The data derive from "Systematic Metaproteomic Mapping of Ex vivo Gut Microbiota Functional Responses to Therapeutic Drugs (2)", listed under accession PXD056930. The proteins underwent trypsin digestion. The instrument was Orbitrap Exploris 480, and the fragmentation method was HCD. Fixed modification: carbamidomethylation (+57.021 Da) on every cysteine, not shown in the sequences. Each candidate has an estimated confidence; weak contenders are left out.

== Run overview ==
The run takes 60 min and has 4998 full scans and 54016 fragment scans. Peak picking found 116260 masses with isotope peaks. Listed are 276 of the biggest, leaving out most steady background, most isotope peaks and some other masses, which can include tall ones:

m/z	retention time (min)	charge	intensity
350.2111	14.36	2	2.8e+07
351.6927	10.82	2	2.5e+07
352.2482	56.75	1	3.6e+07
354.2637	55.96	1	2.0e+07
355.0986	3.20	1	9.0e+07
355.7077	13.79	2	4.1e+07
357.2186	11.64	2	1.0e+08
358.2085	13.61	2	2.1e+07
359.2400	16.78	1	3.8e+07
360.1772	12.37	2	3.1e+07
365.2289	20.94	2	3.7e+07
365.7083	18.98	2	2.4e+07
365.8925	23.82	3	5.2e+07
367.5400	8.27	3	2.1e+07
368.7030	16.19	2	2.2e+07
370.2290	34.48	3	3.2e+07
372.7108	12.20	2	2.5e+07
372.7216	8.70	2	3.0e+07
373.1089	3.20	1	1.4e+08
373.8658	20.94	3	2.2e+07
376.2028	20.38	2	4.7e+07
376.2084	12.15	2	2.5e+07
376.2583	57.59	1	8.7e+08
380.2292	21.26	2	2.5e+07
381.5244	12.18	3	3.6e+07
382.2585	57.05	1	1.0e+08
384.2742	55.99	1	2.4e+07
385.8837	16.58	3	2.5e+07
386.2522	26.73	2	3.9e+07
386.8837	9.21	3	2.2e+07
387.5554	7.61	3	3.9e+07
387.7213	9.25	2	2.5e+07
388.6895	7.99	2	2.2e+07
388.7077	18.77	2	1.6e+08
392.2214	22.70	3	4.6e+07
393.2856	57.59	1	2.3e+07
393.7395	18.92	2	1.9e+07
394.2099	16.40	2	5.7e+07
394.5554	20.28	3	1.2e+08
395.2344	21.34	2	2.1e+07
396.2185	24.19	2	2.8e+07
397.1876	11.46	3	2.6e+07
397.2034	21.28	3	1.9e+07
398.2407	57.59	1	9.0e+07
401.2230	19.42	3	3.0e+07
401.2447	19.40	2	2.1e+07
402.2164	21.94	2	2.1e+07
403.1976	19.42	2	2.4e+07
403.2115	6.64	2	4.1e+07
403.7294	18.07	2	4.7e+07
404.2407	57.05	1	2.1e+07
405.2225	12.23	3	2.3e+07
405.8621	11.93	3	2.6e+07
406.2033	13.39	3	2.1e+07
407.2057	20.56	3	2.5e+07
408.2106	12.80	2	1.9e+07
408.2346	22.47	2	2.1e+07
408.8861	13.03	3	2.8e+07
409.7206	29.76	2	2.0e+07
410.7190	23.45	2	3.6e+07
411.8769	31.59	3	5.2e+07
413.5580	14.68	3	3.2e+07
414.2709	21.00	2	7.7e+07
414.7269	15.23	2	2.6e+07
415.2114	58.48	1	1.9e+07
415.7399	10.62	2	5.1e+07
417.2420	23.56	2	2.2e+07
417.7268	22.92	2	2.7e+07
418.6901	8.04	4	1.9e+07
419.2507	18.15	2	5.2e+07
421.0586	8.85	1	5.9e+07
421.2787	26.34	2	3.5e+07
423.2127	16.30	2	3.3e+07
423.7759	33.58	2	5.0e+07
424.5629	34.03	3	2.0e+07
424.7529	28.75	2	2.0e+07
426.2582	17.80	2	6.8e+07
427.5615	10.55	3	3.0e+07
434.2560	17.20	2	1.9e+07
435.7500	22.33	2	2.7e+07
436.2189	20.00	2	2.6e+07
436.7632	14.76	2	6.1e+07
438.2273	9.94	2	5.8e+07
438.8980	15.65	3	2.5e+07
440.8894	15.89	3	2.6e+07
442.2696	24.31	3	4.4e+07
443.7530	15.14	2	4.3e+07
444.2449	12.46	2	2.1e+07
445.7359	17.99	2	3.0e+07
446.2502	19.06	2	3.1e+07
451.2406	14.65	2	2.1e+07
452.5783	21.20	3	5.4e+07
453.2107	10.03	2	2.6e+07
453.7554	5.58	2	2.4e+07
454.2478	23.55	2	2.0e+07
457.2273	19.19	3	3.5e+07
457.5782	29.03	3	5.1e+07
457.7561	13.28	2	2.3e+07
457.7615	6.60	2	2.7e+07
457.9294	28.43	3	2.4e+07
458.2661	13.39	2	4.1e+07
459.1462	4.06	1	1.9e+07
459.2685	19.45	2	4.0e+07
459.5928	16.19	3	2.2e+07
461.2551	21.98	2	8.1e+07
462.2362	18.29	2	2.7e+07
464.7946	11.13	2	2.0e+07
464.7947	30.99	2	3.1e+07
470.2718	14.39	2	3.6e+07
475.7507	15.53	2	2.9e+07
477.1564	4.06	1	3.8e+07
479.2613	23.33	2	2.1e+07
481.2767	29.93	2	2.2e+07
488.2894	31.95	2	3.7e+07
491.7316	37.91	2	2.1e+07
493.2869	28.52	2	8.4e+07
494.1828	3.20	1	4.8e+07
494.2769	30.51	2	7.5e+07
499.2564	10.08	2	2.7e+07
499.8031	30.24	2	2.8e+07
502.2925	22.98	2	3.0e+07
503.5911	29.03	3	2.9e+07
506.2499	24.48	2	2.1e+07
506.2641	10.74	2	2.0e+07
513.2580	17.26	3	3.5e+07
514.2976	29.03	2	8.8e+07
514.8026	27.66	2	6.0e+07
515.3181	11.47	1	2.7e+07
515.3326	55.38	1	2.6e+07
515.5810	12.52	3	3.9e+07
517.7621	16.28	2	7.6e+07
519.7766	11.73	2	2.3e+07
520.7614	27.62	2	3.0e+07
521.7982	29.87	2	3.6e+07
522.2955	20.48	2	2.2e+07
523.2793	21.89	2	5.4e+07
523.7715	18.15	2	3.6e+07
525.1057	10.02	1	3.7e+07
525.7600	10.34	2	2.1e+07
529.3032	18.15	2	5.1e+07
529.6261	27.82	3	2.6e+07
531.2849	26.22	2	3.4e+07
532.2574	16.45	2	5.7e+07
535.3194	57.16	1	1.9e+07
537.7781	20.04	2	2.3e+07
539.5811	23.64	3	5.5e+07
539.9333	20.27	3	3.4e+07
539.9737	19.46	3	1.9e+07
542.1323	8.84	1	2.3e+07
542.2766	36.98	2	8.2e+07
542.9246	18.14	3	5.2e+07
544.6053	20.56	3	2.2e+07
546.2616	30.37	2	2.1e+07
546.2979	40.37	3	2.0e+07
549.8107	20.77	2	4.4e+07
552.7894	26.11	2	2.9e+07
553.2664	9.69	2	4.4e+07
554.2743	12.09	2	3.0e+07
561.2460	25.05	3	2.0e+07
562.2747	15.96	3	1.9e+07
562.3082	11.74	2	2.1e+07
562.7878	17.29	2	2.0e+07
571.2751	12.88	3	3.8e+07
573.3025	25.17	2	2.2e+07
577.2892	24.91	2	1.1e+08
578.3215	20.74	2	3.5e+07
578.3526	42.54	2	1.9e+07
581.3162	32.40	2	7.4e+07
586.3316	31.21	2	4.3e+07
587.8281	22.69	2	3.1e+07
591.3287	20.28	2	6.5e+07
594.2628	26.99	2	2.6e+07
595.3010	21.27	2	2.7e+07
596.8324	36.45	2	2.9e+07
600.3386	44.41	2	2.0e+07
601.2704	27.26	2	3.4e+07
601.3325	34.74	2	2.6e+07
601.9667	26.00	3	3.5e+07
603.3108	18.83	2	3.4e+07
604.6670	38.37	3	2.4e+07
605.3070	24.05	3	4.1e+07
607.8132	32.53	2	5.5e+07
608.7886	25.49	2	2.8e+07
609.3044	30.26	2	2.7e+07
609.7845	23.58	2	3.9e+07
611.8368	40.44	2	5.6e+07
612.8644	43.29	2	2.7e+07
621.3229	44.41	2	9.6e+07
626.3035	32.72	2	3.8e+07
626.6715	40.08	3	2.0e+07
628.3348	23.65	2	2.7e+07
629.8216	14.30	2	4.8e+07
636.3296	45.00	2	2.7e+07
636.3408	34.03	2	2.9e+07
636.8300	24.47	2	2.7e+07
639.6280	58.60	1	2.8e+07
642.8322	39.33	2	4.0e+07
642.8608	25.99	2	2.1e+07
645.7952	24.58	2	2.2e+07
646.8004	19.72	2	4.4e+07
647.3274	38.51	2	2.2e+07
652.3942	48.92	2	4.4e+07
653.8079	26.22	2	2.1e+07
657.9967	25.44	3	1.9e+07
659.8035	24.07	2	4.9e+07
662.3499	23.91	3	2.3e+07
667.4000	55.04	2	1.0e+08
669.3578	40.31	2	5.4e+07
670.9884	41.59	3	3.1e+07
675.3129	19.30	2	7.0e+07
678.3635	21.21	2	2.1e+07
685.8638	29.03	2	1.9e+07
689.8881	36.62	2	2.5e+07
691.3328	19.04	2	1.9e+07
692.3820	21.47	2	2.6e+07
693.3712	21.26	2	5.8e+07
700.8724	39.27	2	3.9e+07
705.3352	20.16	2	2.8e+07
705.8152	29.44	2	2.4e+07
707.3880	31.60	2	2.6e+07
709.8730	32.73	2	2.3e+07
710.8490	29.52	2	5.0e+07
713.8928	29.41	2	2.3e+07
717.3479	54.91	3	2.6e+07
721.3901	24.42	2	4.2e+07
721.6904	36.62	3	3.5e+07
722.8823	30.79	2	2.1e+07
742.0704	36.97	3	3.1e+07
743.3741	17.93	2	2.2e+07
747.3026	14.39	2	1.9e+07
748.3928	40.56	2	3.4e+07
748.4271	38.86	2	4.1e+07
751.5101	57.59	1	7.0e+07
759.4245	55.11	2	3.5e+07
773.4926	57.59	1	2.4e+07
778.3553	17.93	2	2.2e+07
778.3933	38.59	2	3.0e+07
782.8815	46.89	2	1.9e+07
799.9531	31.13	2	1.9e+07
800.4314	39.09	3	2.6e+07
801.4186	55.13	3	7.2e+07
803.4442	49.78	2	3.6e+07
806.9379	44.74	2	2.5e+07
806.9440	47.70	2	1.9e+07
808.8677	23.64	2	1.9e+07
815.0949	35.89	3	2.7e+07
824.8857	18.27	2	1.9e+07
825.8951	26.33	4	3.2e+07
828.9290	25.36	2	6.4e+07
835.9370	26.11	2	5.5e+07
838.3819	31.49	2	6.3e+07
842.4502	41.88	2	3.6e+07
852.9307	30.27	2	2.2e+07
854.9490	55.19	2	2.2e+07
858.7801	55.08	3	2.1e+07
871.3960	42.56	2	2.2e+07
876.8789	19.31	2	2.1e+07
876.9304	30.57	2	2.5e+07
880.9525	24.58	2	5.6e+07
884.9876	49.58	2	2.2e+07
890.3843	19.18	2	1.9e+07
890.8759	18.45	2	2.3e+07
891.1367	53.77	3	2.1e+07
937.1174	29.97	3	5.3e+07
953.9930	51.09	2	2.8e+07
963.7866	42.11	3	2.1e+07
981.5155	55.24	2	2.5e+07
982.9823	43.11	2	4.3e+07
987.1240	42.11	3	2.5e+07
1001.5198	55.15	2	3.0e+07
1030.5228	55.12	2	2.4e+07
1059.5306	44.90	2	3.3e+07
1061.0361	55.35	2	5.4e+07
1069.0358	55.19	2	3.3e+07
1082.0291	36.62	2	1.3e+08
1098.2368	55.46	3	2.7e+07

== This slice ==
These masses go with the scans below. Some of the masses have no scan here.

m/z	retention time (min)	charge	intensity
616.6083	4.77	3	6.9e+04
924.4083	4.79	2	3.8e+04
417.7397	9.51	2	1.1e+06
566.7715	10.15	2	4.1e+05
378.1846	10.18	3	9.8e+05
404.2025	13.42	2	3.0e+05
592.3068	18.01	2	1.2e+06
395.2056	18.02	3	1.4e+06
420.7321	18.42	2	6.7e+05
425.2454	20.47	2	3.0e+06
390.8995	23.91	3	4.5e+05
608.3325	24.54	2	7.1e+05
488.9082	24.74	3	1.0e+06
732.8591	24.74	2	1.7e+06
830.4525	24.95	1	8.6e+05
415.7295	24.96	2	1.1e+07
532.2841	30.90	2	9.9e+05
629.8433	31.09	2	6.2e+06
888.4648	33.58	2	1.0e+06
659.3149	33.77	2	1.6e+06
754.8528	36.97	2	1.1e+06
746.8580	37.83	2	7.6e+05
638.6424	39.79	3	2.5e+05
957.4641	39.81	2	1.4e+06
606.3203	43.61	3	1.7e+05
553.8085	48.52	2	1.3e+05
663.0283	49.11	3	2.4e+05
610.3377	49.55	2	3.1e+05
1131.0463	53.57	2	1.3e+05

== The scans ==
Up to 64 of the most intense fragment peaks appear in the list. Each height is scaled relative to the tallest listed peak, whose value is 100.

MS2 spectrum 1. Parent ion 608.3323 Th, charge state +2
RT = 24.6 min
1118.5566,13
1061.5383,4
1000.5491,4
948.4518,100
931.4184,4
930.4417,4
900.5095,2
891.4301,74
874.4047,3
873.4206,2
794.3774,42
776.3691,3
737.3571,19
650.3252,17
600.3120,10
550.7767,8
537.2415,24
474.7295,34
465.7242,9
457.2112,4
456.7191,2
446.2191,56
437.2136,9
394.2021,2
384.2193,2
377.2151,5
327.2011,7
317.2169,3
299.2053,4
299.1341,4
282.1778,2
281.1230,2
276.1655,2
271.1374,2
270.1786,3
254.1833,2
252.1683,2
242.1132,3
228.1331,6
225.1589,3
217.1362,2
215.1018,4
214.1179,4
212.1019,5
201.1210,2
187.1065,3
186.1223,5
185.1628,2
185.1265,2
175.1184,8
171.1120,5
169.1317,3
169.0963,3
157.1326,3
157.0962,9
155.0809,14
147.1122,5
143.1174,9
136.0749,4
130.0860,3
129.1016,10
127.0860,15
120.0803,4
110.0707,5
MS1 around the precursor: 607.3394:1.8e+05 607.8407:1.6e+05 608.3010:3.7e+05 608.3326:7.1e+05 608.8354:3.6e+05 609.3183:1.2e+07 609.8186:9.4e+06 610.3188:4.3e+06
Peptide call: VDTENNLIAVK
Probability correct: 90%
What each peak is: 129.1016 (y1-H2O) | 130.0860 (y1-NH3) | 147.1122 (y1) | 187.1065 (a2) | 215.1018 (b2) | 299.2053 (y3-H2O) | 317.2169 (y3) | 900.5095 (y8)
Likely co-fragmented peptide: VGIGPGSICTTR [z=2] - 157.0962 (b2) | 175.1184 (y1) | 276.1655 (y2) | 327.2011 (b4) | 377.2151 (y3) | 537.2415 (y4) | 650.3252 (y5) | 737.3571 (y6) | 794.3774 (y7) | 891.4301 (y8) | 948.4518 (y9) | 1061.5383 (y10) | 1118.5566 (y11)

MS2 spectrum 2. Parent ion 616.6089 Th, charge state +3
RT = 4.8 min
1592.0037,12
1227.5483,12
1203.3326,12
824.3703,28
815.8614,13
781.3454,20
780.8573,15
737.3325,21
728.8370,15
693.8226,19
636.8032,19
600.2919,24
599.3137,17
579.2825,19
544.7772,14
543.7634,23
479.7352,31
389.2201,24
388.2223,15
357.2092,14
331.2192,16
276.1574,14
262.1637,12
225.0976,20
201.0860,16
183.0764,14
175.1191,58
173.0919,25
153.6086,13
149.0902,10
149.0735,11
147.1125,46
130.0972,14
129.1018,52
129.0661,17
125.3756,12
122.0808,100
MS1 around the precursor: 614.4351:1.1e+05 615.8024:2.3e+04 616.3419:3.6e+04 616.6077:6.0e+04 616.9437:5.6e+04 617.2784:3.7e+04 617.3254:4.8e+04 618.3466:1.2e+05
Peptide call: EASSSDNAGAPKGDDDRR
Probability correct: 99%
What each peak is: 173.0919 (a2) | 175.1191 (y1) | 183.0764 (b2-H2O) | 201.0860 (b2) | 331.2192 (y2) | 479.7352 (y8^2+) | 543.7634 (y10^2+) | 579.2825 (y11^2+) | 693.8226 (y13^2+) | 728.8370 (y14-NH3^2+) | 737.3325 (y14^2+) | 780.8573 (y15^2+) | 815.8614 (y16-NH3^2+) | 824.3703 (y16^2+)

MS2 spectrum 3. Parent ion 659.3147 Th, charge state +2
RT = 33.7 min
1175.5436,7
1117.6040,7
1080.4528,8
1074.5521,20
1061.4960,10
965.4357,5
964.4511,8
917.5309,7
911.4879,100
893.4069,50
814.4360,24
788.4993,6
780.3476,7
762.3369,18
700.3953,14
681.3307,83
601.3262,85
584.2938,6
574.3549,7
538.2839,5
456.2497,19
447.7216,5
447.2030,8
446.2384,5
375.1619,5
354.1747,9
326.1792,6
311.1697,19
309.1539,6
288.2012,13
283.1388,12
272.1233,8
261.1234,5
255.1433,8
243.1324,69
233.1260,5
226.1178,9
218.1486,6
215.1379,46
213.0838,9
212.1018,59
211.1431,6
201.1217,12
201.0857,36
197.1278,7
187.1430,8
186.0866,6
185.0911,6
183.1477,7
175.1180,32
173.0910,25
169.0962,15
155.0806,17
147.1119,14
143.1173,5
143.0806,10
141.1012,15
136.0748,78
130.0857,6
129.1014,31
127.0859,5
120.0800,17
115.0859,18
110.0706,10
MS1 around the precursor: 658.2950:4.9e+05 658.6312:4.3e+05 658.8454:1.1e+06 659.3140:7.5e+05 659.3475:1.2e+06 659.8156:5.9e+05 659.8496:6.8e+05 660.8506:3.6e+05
Peptide call: AAGGPAPDPFFDR
Probability correct: 99%
What each peak is: 115.0859 (a2) | 120.0800 (imm F) | 143.0806 (b2) | 175.1180 (y1) | 186.0866 (int AGG) | 212.1018 (int GGP) | 226.1178 (int GPA) | 283.1388 (int AGGP) | 326.1792 (a5) | 354.1747 (b5) | 447.2030 (y7^2+) | 681.3307 (y5) | 893.4069 (y7) | 964.4511 (y8) | 1061.4960 (y9) | 1175.5436 (y11)

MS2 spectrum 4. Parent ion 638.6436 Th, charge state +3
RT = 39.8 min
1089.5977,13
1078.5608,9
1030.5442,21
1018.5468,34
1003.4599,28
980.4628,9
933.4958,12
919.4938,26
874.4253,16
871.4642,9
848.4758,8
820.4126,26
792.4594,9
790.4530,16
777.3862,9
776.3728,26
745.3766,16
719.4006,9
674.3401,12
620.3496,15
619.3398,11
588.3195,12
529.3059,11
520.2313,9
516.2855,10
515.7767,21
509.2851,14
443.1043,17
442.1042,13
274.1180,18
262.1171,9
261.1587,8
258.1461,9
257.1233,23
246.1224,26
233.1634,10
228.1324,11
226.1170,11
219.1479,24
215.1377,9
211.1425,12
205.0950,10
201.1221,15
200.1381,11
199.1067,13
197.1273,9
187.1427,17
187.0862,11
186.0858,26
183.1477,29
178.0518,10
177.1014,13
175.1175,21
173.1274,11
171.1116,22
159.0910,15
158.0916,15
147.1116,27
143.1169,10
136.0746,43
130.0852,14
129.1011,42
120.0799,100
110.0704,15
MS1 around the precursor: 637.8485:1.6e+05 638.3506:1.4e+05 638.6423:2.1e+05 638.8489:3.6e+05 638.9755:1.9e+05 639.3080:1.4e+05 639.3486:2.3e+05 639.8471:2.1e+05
Peptide call: LGDYAITEAGFGSDLGAEK
Probability correct: 90%
What each peak is: 120.0799 (imm F) | 129.1011 (y1-H2O) | 130.0852 (y1-NH3) | 136.0746 (imm Y) | 143.1169 (a2) | 147.1116 (y1) | 171.1116 (b2) | 258.1461 (a3) | 262.1171 (int GFG) | 520.2313 (b5) | 776.3728 (y8) | 980.4628 (y10)
Likely co-fragmented peptide: NAAVEAVFALNR [z=2] - 175.1175 (y1) | 186.0858 (b2) | 257.1233 (b3) | 620.3496 (y5) | 790.4530 (y7) | 919.4938 (y8) | 1089.5977 (y10)

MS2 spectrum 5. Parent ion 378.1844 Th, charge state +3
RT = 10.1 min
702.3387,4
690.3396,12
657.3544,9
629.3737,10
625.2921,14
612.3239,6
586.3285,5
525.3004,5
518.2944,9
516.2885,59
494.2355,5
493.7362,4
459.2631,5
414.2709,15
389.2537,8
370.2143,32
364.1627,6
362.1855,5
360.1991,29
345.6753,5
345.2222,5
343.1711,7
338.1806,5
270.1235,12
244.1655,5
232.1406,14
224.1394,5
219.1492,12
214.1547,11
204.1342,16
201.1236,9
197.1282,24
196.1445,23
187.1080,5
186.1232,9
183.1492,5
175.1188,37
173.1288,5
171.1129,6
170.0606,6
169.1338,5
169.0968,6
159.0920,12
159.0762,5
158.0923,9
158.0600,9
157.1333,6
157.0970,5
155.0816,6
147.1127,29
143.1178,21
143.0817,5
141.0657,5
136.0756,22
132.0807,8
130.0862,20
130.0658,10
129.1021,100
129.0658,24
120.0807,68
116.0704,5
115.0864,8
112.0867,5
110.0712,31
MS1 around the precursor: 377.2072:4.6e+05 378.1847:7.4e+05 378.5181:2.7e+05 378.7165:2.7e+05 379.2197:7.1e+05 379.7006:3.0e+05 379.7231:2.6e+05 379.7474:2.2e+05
Peptide call: GAQWGDEGKGK
Probability correct: 99%
What each peak is: 129.0658 (b2) | 129.1021 (y1-H2O) | 130.0862 (y1-NH3) | 147.1127 (y1) | 159.0920 (imm W) | 186.1232 (y2-H2O) | 187.1080 (y2-NH3) | 204.1342 (y2) | 345.6753 (y7^2+) | 389.2537 (y4) | 493.7362 (y9-H2O^2+) | 494.2355 (y9-NH3^2+) | 518.2944 (y5) | 690.3396 (y7)

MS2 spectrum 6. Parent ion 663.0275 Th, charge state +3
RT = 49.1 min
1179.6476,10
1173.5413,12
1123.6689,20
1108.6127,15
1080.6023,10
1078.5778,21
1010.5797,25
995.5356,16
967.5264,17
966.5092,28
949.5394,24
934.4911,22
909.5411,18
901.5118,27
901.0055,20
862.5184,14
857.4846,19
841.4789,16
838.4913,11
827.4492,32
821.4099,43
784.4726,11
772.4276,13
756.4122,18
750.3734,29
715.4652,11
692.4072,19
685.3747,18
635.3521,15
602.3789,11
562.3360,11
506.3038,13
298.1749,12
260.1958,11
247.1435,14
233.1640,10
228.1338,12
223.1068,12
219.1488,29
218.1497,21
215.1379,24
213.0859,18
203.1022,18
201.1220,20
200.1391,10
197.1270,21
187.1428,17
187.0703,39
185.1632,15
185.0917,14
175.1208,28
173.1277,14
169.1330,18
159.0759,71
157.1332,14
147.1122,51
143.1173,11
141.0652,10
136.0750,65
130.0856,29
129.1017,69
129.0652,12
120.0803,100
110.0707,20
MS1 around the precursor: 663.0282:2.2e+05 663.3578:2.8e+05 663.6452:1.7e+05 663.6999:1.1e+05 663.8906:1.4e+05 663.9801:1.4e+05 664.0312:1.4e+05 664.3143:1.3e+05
Peptide call: DASGLIRDDTEVLDKVLK
Probability correct: 90%
What each peak is: 129.1017 (y1-H2O) | 130.0856 (y1-NH3) | 147.1122 (y1) | 159.0759 (a2) | 187.0703 (b2) | 260.1958 (y2) | 602.3789 (y5) | 715.4652 (y6) | 772.4276 (y13^2+) | 857.4846 (y15^2+) | 901.0055 (y16^2+) | 901.5118 (y16^2+ iso1) | 1173.5413 (b11)
Likely co-fragmented peptide: YSPDYTAEQLADEAFLR [z=3] - 506.3038 (y4) | 635.3521 (y5) | 750.3734 (y6) | 821.4099 (y7) | 934.4911 (y8)

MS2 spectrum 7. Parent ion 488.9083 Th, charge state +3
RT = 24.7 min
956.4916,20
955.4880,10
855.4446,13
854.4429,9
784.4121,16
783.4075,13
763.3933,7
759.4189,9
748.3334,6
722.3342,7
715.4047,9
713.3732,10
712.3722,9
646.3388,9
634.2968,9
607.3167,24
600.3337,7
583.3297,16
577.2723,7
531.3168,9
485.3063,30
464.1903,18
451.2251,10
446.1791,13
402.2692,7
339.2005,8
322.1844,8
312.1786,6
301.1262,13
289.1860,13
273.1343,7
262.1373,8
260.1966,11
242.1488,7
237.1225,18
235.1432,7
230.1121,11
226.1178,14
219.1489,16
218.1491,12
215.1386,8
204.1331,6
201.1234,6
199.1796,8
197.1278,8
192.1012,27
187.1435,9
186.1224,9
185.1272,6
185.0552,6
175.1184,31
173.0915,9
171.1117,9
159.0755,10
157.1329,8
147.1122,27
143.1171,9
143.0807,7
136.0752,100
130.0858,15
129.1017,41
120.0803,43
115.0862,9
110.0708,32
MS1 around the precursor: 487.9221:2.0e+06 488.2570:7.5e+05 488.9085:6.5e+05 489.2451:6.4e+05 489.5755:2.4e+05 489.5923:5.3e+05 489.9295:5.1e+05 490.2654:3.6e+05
Peptide call: HYYLGNADEIAAK
Probability correct: 99%
What each peak is: 110.0708 (imm H) | 129.1017 (y1-H2O) | 130.0858 (y1-NH3) | 136.0752 (imm Y) | 147.1122 (y1) | 201.1234 (y2-NH3) | 218.1491 (y2) | 273.1343 (a2) | 289.1860 (y3) | 301.1262 (b2) | 402.2692 (y4) | 446.1791 (b3-H2O) | 464.1903 (b3) | 531.3168 (y5) | 577.2723 (b4) | 634.2968 (b5) | 646.3388 (y6) | 748.3334 (b6)

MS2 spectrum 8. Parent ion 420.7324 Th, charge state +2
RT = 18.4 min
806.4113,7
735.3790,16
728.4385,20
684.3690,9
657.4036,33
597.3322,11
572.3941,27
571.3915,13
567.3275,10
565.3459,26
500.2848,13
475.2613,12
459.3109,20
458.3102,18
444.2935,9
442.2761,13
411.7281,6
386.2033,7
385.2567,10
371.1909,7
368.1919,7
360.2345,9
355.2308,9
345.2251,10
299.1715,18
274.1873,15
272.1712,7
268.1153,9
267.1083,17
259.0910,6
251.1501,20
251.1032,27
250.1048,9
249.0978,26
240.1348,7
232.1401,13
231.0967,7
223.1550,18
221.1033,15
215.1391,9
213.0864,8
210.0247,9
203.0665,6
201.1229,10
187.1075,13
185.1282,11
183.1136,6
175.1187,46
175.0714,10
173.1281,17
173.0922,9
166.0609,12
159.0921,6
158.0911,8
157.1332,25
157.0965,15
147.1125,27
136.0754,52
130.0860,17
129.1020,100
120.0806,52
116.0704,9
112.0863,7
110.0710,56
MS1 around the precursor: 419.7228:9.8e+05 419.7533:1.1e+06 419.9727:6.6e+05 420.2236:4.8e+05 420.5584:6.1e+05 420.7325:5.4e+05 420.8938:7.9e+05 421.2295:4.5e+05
Peptide call: GVSPDIPR
Probability correct: 99%
What each peak is: 112.0863 (imm R-NH3) | 129.1020 (a2) | 157.0965 (b2) | 158.0911 (y1-NH3) | 175.1187 (y1) | 272.1712 (y2) | 299.1715 (y5^2+) | 385.2567 (y3) | 411.7281 (prec-H2O^2+) | 500.2848 (y4) | 597.3322 (y5) | 684.3690 (y6)

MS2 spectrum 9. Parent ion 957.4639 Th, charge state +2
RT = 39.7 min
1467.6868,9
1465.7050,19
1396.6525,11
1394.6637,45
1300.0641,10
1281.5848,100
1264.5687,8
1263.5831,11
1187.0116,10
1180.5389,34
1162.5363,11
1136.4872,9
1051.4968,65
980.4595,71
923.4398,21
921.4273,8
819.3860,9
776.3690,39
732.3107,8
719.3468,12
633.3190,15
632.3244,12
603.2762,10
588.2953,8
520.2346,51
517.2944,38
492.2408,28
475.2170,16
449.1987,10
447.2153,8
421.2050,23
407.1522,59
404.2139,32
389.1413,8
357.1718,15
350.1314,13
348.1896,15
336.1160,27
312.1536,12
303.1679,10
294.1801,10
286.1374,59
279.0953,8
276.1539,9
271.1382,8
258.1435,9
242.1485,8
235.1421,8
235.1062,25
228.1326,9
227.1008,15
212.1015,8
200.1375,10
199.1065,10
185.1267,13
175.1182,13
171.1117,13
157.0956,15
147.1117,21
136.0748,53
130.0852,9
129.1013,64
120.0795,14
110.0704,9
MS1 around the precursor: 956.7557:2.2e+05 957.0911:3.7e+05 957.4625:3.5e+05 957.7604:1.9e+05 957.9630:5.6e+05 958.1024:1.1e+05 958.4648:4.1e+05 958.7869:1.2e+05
The same neutral mass as scan 4, at another charge and at about the same time. Shared peaks include that scan's b2, b5, y1, y8 and y10.
Peptide call: LGDYAITEAGFGSDLGAEK
Probability correct: 99%
What each peak is: 120.0795 (imm F) | 129.1013 (y1-H2O) | 130.0852 (y1-NH3) | 136.0748 (imm Y) | 147.1117 (y1) | 171.1117 (b2) | 185.1267 (int AI) | 235.1062 (int YA) | 242.1485 (int LGA) | 258.1435 (a3) | 276.1539 (y2) | 279.0953 (int DY) | 286.1374 (b3) | 336.1160 (int GDY) | 348.1896 (int YAI) | 350.1314 (int DYA) | 357.1718 (int DLGA) | 404.2139 (y4) | 407.1522 (int GDYA) | 421.2050 (a4) | 449.1987 (b4) | 492.2408 (a5) | 517.2944 (y5) | 520.2346 (b5) | 632.3244 (y6) | 633.3190 (b6) | 719.3468 (y7) | 776.3690 (y8) | 923.4398 (y9) | 980.4595 (y10) | 1051.4968 (y11) | 1162.5363 (y12-H2O) | 1180.5389 (y12) | 1263.5831 (y13-H2O) | 1264.5687 (b13-H2O) | 1281.5848 (y13) | 1394.6637 (y14) | 1465.7050 (y15)

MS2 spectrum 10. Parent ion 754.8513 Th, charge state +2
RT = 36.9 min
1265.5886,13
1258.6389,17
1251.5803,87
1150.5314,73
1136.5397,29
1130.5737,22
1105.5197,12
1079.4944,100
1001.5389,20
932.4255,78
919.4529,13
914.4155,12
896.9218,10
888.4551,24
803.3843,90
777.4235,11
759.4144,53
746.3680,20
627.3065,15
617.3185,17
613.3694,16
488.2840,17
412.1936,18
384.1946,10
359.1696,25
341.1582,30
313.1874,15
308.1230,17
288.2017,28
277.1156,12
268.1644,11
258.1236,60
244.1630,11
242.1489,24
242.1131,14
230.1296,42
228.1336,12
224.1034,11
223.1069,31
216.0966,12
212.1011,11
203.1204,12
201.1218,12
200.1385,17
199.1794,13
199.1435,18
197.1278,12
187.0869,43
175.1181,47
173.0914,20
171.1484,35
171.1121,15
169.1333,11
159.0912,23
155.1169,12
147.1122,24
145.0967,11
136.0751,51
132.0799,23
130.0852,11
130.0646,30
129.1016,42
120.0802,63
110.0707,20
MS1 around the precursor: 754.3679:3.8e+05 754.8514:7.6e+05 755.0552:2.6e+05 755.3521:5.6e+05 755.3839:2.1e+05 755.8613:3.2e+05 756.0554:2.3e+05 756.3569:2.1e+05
Peptide call: AWTAFEGEEAEIR
Probability correct: 99%
What each peak is: 120.0802 (imm F) | 145.0967 (int TA-CO) | 159.0912 (imm W) | 173.0914 (int TA) | 175.1181 (y1) | 230.1296 (a2) | 258.1236 (b2) | 277.1156 (int FE) | 288.2017 (y2) | 341.1582 (b3-H2O) | 359.1696 (b3) | 412.1936 (b4-H2O) | 488.2840 (y4) | 617.3185 (y5) | 746.3680 (y6) | 803.3843 (y7) | 914.4155 (y8-H2O) | 932.4255 (y8) | 1079.4944 (y9) | 1150.5314 (y10) | 1251.5803 (y11)

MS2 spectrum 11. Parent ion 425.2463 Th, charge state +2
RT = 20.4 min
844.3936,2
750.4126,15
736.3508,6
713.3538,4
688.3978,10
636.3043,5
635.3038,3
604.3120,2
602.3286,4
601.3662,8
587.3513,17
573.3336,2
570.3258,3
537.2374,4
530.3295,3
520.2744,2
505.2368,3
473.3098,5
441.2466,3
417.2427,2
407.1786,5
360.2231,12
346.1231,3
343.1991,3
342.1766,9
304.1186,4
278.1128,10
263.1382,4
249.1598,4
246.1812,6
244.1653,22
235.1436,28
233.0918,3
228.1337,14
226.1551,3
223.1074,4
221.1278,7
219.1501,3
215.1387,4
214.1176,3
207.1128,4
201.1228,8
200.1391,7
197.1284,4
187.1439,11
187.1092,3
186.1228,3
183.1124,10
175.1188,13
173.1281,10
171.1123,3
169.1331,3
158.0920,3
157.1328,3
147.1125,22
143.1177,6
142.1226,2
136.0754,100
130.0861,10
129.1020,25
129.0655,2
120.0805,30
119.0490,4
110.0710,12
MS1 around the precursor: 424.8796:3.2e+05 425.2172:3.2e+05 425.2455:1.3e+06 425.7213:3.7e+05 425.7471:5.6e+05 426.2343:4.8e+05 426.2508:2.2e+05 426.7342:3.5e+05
Peptide call: VYNINVK
Probability correct: 99%
What each peak is: 129.1020 (y1-H2O) | 130.0861 (y1-NH3) | 136.0754 (imm Y) | 147.1125 (y1) | 186.1228 (int NV-CO) | 200.1391 (int NI-CO) | 214.1176 (int NV) | 228.1337 (int NI) | 235.1436 (a2) | 246.1812 (y2) | 263.1382 (b2) | 278.1128 (int YN) | 342.1766 (int NIN) | 343.1991 (y3-NH3) | 360.2231 (y3) | 441.2466 (int NINV) | 473.3098 (y4) | 505.2368 (int YNIN) | 570.3258 (y5-NH3) | 587.3513 (y5) | 604.3120 (b5) | 750.4126 (y6)

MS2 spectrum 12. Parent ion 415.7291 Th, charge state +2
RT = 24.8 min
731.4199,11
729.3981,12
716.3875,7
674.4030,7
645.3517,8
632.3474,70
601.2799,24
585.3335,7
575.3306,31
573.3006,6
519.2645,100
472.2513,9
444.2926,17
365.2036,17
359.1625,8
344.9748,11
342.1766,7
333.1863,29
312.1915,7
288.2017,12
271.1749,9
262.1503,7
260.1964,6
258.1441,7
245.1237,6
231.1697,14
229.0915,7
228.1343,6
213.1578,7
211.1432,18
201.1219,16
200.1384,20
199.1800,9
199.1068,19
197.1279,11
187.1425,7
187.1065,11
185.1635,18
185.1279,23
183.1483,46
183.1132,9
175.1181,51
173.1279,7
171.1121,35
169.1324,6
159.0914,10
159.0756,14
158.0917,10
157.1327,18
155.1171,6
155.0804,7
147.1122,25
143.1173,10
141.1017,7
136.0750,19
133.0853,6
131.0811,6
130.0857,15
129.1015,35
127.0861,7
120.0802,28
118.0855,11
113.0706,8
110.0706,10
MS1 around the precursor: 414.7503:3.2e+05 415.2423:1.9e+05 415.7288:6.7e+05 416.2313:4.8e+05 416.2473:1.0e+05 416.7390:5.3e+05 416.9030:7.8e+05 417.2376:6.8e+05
Peptide call: TPLWASR
Probability correct: 95%
What each peak is: 158.0917 (y1-NH3) | 159.0914 (imm W) | 171.1121 (a2) | 175.1181 (y1) | 199.1068 (b2) | 245.1237 (y2-NH3) | 262.1503 (y2) | 312.1915 (b3) | 333.1863 (y3) | 365.2036 (y6^2+) | 519.2645 (y4) | 632.3474 (y5) | 729.3981 (y6)

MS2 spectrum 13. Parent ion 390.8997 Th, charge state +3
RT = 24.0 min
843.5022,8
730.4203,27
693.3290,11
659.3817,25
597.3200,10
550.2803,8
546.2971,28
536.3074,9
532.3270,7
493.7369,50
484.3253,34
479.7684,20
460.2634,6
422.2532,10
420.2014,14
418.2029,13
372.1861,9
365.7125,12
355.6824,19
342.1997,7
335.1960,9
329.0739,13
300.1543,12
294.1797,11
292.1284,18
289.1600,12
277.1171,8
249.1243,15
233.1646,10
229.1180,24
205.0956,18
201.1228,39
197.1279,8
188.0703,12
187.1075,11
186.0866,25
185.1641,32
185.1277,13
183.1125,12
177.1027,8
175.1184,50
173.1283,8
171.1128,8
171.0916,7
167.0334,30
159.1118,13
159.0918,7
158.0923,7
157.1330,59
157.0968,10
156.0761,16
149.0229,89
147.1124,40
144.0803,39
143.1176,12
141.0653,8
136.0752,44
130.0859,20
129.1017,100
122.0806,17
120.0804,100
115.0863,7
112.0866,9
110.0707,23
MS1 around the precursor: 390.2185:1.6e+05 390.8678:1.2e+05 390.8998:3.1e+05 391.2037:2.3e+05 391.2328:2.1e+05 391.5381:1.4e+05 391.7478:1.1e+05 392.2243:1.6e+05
Peptide call: VIDLALKENR
Probability correct: 99%
What each peak is: 112.0866 (imm R-NH3) | 158.0923 (y1-NH3) | 175.1184 (y1) | 185.1641 (a2) | 289.1600 (y2) | 365.7125 (y6^2+) | 418.2029 (y3) | 422.2532 (y7^2+) | 479.7684 (y8^2+) | 536.3074 (y9^2+) | 546.2971 (y4) | 659.3817 (y5) | 730.4203 (y6) | 843.5022 (y7)

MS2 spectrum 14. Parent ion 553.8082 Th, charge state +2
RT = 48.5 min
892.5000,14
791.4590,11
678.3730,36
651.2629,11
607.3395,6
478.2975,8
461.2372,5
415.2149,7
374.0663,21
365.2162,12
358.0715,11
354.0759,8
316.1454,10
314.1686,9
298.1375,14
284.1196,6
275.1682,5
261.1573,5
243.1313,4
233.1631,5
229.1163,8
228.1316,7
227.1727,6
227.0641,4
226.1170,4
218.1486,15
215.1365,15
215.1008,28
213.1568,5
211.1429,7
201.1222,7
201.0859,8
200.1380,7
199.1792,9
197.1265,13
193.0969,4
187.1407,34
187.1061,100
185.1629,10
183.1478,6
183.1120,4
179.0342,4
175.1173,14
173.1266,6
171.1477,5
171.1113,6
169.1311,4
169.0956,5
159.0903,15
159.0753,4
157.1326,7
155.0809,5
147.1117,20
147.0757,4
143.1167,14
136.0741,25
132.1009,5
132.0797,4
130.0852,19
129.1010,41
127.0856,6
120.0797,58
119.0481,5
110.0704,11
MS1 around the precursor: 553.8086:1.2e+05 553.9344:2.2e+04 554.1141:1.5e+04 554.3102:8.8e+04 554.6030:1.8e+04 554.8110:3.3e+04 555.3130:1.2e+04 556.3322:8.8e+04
Peptide call: DVTIAELFAK
Probability correct: 99%
What each peak is: 120.0797 (imm F) | 129.1010 (y1-H2O) | 130.0852 (y1-NH3) | 147.1117 (y1) | 187.1061 (a2) | 187.1407 (int TI-CO) | 197.1265 (int TI-H2O) | 200.1380 (y2-H2O) | 201.0859 (int AE) | 201.1222 (y2-NH3) | 215.1008 (b2) | 215.1365 (int TI) | 218.1486 (y2) | 233.1631 (int LF-CO) | 243.1313 (int EL) | 261.1573 (int LF) | 298.1375 (b3-H2O) | 314.1686 (int IAE) | 316.1454 (b3) | 365.2162 (y3) | 415.2149 (int TIAE) | 461.2372 (int AELF) | 478.2975 (y4) | 607.3395 (y5) | 678.3730 (y6) | 791.4590 (y7) | 892.5000 (y8)

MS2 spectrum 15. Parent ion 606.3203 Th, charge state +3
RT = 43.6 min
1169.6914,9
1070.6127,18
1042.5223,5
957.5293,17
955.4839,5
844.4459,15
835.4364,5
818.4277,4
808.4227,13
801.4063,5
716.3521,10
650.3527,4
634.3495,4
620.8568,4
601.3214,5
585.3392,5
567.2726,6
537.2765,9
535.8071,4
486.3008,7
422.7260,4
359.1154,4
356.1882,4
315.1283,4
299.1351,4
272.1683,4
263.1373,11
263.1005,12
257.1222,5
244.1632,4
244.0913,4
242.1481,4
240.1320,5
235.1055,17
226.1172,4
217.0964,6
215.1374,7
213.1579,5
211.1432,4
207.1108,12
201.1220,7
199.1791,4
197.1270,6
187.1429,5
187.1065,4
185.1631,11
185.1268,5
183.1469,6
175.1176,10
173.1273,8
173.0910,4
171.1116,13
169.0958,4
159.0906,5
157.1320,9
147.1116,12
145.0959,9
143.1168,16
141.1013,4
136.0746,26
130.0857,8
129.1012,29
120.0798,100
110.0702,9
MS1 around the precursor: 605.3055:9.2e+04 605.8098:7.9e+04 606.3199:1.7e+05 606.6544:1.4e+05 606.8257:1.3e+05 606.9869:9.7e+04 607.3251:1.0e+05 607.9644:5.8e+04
Peptide call: FDENAAVIIKDDLTPR
Probability correct: 99%
What each peak is: 120.0798 (imm F) | 143.1168 (int AV-CO) | 171.1116 (int AV) | 175.1176 (y1) | 185.1631 (int VI-CO) | 187.1429 (int LT-CO) | 197.1270 (int LT-H2O) | 213.1579 (int VI) | 215.1374 (int LT) | 235.1055 (a2) | 242.1481 (int AAV) | 244.0913 (int EN) | 257.1222 (int NAA) | 263.1005 (b2) | 272.1683 (y2) | 315.1283 (int ENA) | 356.1882 (y3-NH3) | 359.1154 (int DEN) | 422.7260 (y7^2+) | 486.3008 (y4) | 535.8071 (y9^2+) | 585.3392 (y10^2+) | 601.3214 (y5) | 620.8568 (y11^2+) | 716.3521 (y6) | 835.4364 (y15^2+) | 844.4459 (y7) | 955.4839 (b9-H2O) | 957.5293 (y8) | 1070.6127 (y9) | 1169.6914 (y10)

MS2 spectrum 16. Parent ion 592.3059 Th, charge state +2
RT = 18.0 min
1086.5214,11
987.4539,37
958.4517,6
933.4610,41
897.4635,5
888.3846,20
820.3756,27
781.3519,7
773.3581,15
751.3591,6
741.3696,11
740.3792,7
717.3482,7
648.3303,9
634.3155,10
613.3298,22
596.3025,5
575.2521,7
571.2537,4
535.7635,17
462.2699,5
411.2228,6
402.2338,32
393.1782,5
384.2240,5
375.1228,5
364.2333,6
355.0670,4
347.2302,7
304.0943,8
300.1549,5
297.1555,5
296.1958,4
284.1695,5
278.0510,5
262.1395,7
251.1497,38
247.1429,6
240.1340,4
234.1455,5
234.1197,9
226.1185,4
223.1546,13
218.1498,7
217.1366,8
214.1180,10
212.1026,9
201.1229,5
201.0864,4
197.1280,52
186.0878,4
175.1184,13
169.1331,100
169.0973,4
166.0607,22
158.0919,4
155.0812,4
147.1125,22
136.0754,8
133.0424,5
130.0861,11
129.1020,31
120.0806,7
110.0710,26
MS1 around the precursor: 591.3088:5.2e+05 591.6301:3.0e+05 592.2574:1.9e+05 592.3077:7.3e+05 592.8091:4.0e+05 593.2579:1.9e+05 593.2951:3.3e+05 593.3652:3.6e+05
Peptide call: IHLGDEGSVTR
Probability correct: 99%
What each peak is: 110.0710 (imm H) | 158.0919 (y1-NH3) | 175.1184 (y1) | 223.1546 (a2) | 251.1497 (b2) | 364.2333 (b3) | 462.2699 (y4) | 535.7635 (y10^2+) | 648.3303 (y6) | 820.3756 (y8) | 933.4610 (y9)

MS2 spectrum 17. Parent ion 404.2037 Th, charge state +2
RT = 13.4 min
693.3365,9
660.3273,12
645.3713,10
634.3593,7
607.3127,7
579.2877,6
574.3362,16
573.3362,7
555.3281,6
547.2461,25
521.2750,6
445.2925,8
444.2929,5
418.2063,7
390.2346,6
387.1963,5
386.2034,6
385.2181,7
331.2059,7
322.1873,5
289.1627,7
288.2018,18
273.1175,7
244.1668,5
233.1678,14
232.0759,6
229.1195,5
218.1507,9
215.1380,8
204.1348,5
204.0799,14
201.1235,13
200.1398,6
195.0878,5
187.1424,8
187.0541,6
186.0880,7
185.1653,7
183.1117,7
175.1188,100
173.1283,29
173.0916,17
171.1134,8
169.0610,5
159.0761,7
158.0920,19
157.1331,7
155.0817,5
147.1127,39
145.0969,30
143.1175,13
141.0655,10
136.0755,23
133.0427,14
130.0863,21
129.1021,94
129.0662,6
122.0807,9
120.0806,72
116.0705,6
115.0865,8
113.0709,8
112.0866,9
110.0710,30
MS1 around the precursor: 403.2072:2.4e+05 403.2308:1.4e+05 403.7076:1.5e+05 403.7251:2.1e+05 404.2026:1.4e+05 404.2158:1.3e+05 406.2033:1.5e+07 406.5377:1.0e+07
Peptide call: unidentified

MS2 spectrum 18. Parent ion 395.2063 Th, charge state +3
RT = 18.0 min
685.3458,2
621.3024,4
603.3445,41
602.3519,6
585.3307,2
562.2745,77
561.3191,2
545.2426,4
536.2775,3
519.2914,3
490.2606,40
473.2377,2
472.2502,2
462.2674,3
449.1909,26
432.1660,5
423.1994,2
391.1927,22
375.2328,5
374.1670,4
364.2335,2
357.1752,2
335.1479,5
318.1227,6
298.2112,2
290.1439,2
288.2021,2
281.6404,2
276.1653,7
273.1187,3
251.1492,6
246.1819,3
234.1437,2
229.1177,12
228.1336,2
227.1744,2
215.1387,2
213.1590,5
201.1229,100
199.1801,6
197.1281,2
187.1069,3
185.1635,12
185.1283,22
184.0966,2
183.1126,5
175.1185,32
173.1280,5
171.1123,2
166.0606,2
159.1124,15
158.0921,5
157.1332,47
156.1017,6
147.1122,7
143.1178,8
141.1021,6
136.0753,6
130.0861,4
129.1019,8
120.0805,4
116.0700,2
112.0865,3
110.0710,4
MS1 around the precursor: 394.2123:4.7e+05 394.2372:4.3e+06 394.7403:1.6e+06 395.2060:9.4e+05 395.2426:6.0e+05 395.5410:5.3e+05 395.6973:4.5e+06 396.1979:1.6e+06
The same neutral mass as scan 16, at another charge and at about the same time. The peaks in common include scan 16's b2, b3, y1 and y4.
Peptide call: IHLGDEGSVTR
Probability correct: 90%
What each peak is: 110.0710 (imm H) | 112.0865 (imm R-NH3) | 158.0921 (y1-NH3) | 175.1185 (y1) | 251.1492 (b2) | 276.1653 (y2) | 364.2335 (b3) | 375.2328 (y3) | 462.2674 (y4) | 519.2914 (y5) | 536.2775 (b5)

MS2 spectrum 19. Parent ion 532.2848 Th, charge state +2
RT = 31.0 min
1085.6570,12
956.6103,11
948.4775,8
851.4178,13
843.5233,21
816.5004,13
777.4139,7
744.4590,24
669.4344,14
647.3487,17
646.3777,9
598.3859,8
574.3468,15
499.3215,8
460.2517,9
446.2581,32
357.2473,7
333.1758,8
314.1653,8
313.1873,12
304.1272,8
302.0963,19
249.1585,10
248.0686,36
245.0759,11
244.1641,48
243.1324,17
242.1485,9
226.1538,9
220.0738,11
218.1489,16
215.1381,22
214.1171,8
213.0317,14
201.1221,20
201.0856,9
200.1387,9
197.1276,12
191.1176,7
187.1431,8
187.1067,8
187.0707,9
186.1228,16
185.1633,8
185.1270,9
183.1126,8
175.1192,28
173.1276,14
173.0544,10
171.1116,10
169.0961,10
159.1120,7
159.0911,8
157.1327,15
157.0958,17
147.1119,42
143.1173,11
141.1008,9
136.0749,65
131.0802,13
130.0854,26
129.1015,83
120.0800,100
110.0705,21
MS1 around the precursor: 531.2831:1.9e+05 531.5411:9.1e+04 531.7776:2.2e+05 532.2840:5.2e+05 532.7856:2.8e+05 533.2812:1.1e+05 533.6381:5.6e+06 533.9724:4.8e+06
Peptide call: SCFAVAALPK
Probability correct: 99%
What each peak is: 120.0800 (imm F) | 129.1015 (y1-H2O) | 130.0854 (y1-NH3) | 147.1119 (y1) | 220.0738 (a2) | 226.1538 (y2-H2O) | 242.1485 (int AVA) | 244.1641 (y2) | 248.0686 (b2) | 313.1873 (int AVAA) | 357.2473 (y3) | 499.3215 (y5) | 598.3859 (y6) | 816.5004 (y8)

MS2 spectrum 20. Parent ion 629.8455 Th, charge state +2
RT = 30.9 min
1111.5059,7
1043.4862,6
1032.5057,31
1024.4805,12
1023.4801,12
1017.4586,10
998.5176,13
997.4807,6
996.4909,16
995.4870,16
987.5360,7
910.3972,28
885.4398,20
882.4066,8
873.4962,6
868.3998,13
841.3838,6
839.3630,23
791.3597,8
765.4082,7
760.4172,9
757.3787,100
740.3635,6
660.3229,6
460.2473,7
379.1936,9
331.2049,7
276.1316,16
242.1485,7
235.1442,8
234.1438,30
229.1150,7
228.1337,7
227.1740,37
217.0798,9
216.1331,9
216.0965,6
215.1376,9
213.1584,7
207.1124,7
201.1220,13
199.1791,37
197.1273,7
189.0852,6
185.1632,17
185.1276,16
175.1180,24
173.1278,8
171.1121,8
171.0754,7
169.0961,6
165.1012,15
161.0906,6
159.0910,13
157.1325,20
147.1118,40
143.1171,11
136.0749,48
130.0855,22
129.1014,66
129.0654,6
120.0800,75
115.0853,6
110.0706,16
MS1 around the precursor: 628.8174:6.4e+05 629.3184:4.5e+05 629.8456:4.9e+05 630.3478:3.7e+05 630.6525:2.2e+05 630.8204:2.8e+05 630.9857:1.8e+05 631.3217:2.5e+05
Peptide call: ILFQPAEEGVR
Probability correct: 99%
What each peak is: 120.0800 (imm F) | 175.1180 (y1) | 199.1791 (a2) | 227.1740 (b2) | 331.2049 (y3) | 379.1936 (y7^2+) | 460.2473 (y4) | 660.3229 (y6) | 757.3787 (y7) | 885.4398 (y8) | 1032.5057 (y9)

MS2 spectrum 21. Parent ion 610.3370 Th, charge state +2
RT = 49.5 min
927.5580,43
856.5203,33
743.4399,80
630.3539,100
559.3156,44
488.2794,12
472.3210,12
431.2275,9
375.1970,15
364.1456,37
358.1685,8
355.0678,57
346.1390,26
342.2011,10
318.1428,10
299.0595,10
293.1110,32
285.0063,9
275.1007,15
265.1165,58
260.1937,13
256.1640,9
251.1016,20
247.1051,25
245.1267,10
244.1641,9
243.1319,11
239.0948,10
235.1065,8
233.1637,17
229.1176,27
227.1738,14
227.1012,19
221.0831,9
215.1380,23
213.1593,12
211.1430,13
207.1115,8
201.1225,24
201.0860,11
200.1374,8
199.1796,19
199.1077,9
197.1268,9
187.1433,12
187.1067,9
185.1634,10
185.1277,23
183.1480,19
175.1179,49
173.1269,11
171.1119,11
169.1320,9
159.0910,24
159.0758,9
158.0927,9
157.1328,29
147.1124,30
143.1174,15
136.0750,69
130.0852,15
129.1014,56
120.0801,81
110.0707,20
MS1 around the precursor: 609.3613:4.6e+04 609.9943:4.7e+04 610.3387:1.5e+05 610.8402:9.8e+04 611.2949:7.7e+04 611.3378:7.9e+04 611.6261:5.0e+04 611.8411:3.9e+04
Peptide call: EYALLAALAER
Probability correct: 99%
What each peak is: 136.0750 (imm Y) | 157.1328 (int AL-CO) | 158.0927 (y1-NH3) | 175.1179 (y1) | 185.1277 (int AL) | 199.1796 (int LL-CO) | 201.0860 (int AE) | 207.1115 (int YA-CO) | 227.1738 (int LL) | 235.1065 (int YA) | 256.1640 (int LAA) | 265.1165 (a2) | 275.1007 (b2-H2O) | 293.1110 (b2) | 346.1390 (b3-H2O) | 358.1685 (y3-NH3) | 364.1456 (b3) | 375.1970 (y3) | 488.2794 (y4) | 559.3156 (y5) | 630.3539 (y6) | 743.4399 (y7) | 856.5203 (y8) | 927.5580 (y9)

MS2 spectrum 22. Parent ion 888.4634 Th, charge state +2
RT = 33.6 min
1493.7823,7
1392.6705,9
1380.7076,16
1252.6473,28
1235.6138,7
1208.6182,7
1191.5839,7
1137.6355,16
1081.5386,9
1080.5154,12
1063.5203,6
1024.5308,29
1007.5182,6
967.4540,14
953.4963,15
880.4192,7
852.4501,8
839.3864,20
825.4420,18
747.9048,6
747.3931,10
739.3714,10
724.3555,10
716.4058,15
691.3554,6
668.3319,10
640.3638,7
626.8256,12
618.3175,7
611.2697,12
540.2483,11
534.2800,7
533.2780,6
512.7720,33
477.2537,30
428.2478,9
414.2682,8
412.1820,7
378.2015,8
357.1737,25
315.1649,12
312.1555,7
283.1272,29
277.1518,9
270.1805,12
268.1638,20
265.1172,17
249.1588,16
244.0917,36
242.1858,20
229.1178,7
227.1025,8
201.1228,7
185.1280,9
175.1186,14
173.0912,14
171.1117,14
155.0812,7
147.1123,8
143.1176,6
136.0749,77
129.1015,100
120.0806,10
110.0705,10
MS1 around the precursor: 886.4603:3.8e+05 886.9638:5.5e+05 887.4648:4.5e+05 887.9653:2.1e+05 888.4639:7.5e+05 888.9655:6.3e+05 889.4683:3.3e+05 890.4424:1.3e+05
Peptide call: ATLKPEGQQALDQLYT
Probability correct: 99%
What each peak is: 136.0749 (imm Y) | 155.0812 (b2-H2O) | 173.0912 (b2) | 185.1280 (int AL) | 201.1228 (int LD-CO) | 227.1025 (int PE) | 229.1178 (int LD) | 242.1858 (int LK) | 244.0917 (int DQ) | 249.1588 (int LY-CO) | 265.1172 (y2-H2O) | 268.1638 (b3-H2O) | 277.1518 (int LY) | 283.1272 (y2) | 357.1737 (int LDQ) | 378.2015 (y3-H2O) | 412.1820 (int PEGQ) | 414.2682 (b4) | 477.2537 (b9^2+) | 512.7720 (b10^2+) | 618.3175 (b12-NH3^2+) | 626.8256 (b12^2+) | 640.3638 (b6) | 747.3931 (b14^2+) | 825.4420 (b8) | 953.4963 (b9) | 1007.5182 (b10-NH3) | 1024.5308 (b10) | 1235.6138 (b12-NH3) | 1252.6473 (b12) | 1380.7076 (b13) | 1493.7823 (b14)

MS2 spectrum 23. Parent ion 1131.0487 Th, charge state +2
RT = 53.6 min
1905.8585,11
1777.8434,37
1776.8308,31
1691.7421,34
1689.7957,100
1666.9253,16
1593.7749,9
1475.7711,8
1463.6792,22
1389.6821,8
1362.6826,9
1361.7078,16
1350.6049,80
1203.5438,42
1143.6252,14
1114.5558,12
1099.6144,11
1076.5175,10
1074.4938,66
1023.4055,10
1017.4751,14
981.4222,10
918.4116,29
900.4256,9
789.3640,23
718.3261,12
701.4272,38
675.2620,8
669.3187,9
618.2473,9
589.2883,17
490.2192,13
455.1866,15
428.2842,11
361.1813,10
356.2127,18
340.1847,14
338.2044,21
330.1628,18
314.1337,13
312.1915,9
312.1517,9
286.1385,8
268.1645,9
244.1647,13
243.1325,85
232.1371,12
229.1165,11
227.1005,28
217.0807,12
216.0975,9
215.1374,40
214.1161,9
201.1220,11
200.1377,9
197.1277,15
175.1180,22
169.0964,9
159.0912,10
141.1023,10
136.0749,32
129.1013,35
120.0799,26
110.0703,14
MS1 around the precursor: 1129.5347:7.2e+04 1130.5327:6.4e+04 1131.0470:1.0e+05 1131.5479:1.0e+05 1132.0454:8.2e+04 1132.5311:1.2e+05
Peptide call: not identified

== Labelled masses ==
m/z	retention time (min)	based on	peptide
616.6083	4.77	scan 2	EASSSDNAGAPKGDDDRR
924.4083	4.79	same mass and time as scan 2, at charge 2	EASSSDNAGAPKGDDDRR
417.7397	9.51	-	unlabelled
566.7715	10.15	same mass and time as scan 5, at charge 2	GAQWGDEGKGK
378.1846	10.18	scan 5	GAQWGDEGKGK
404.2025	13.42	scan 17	unlabelled
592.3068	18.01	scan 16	IHLGDEGSVTR
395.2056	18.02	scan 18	IHLGDEGSVTR
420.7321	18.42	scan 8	GVSPDIPR
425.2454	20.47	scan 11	VYNINVK
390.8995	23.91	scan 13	VIDLALKENR
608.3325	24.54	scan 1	VDTENNLIAVK
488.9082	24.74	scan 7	HYYLGNADEIAAK
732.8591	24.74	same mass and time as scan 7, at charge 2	HYYLGNADEIAAK
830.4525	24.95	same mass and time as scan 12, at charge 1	TPLWASR
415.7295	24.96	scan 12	TPLWASR
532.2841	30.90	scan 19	SCFAVAALPK
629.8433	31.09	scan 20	ILFQPAEEGVR
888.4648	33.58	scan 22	ATLKPEGQQALDQLYT
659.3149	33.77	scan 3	AAGGPAPDPFFDR
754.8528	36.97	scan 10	AWTAFEGEEAEIR
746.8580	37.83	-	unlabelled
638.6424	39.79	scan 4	LGDYAITEAGFGSDLGAEK
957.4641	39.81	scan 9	LGDYAITEAGFGSDLGAEK
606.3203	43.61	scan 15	FDENAAVIIKDDLTPR
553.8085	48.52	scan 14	DVTIAELFAK
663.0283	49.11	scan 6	DASGLIRDDTEVLDKVLK
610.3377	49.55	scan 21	EYALLAALAER
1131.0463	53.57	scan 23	unlabelled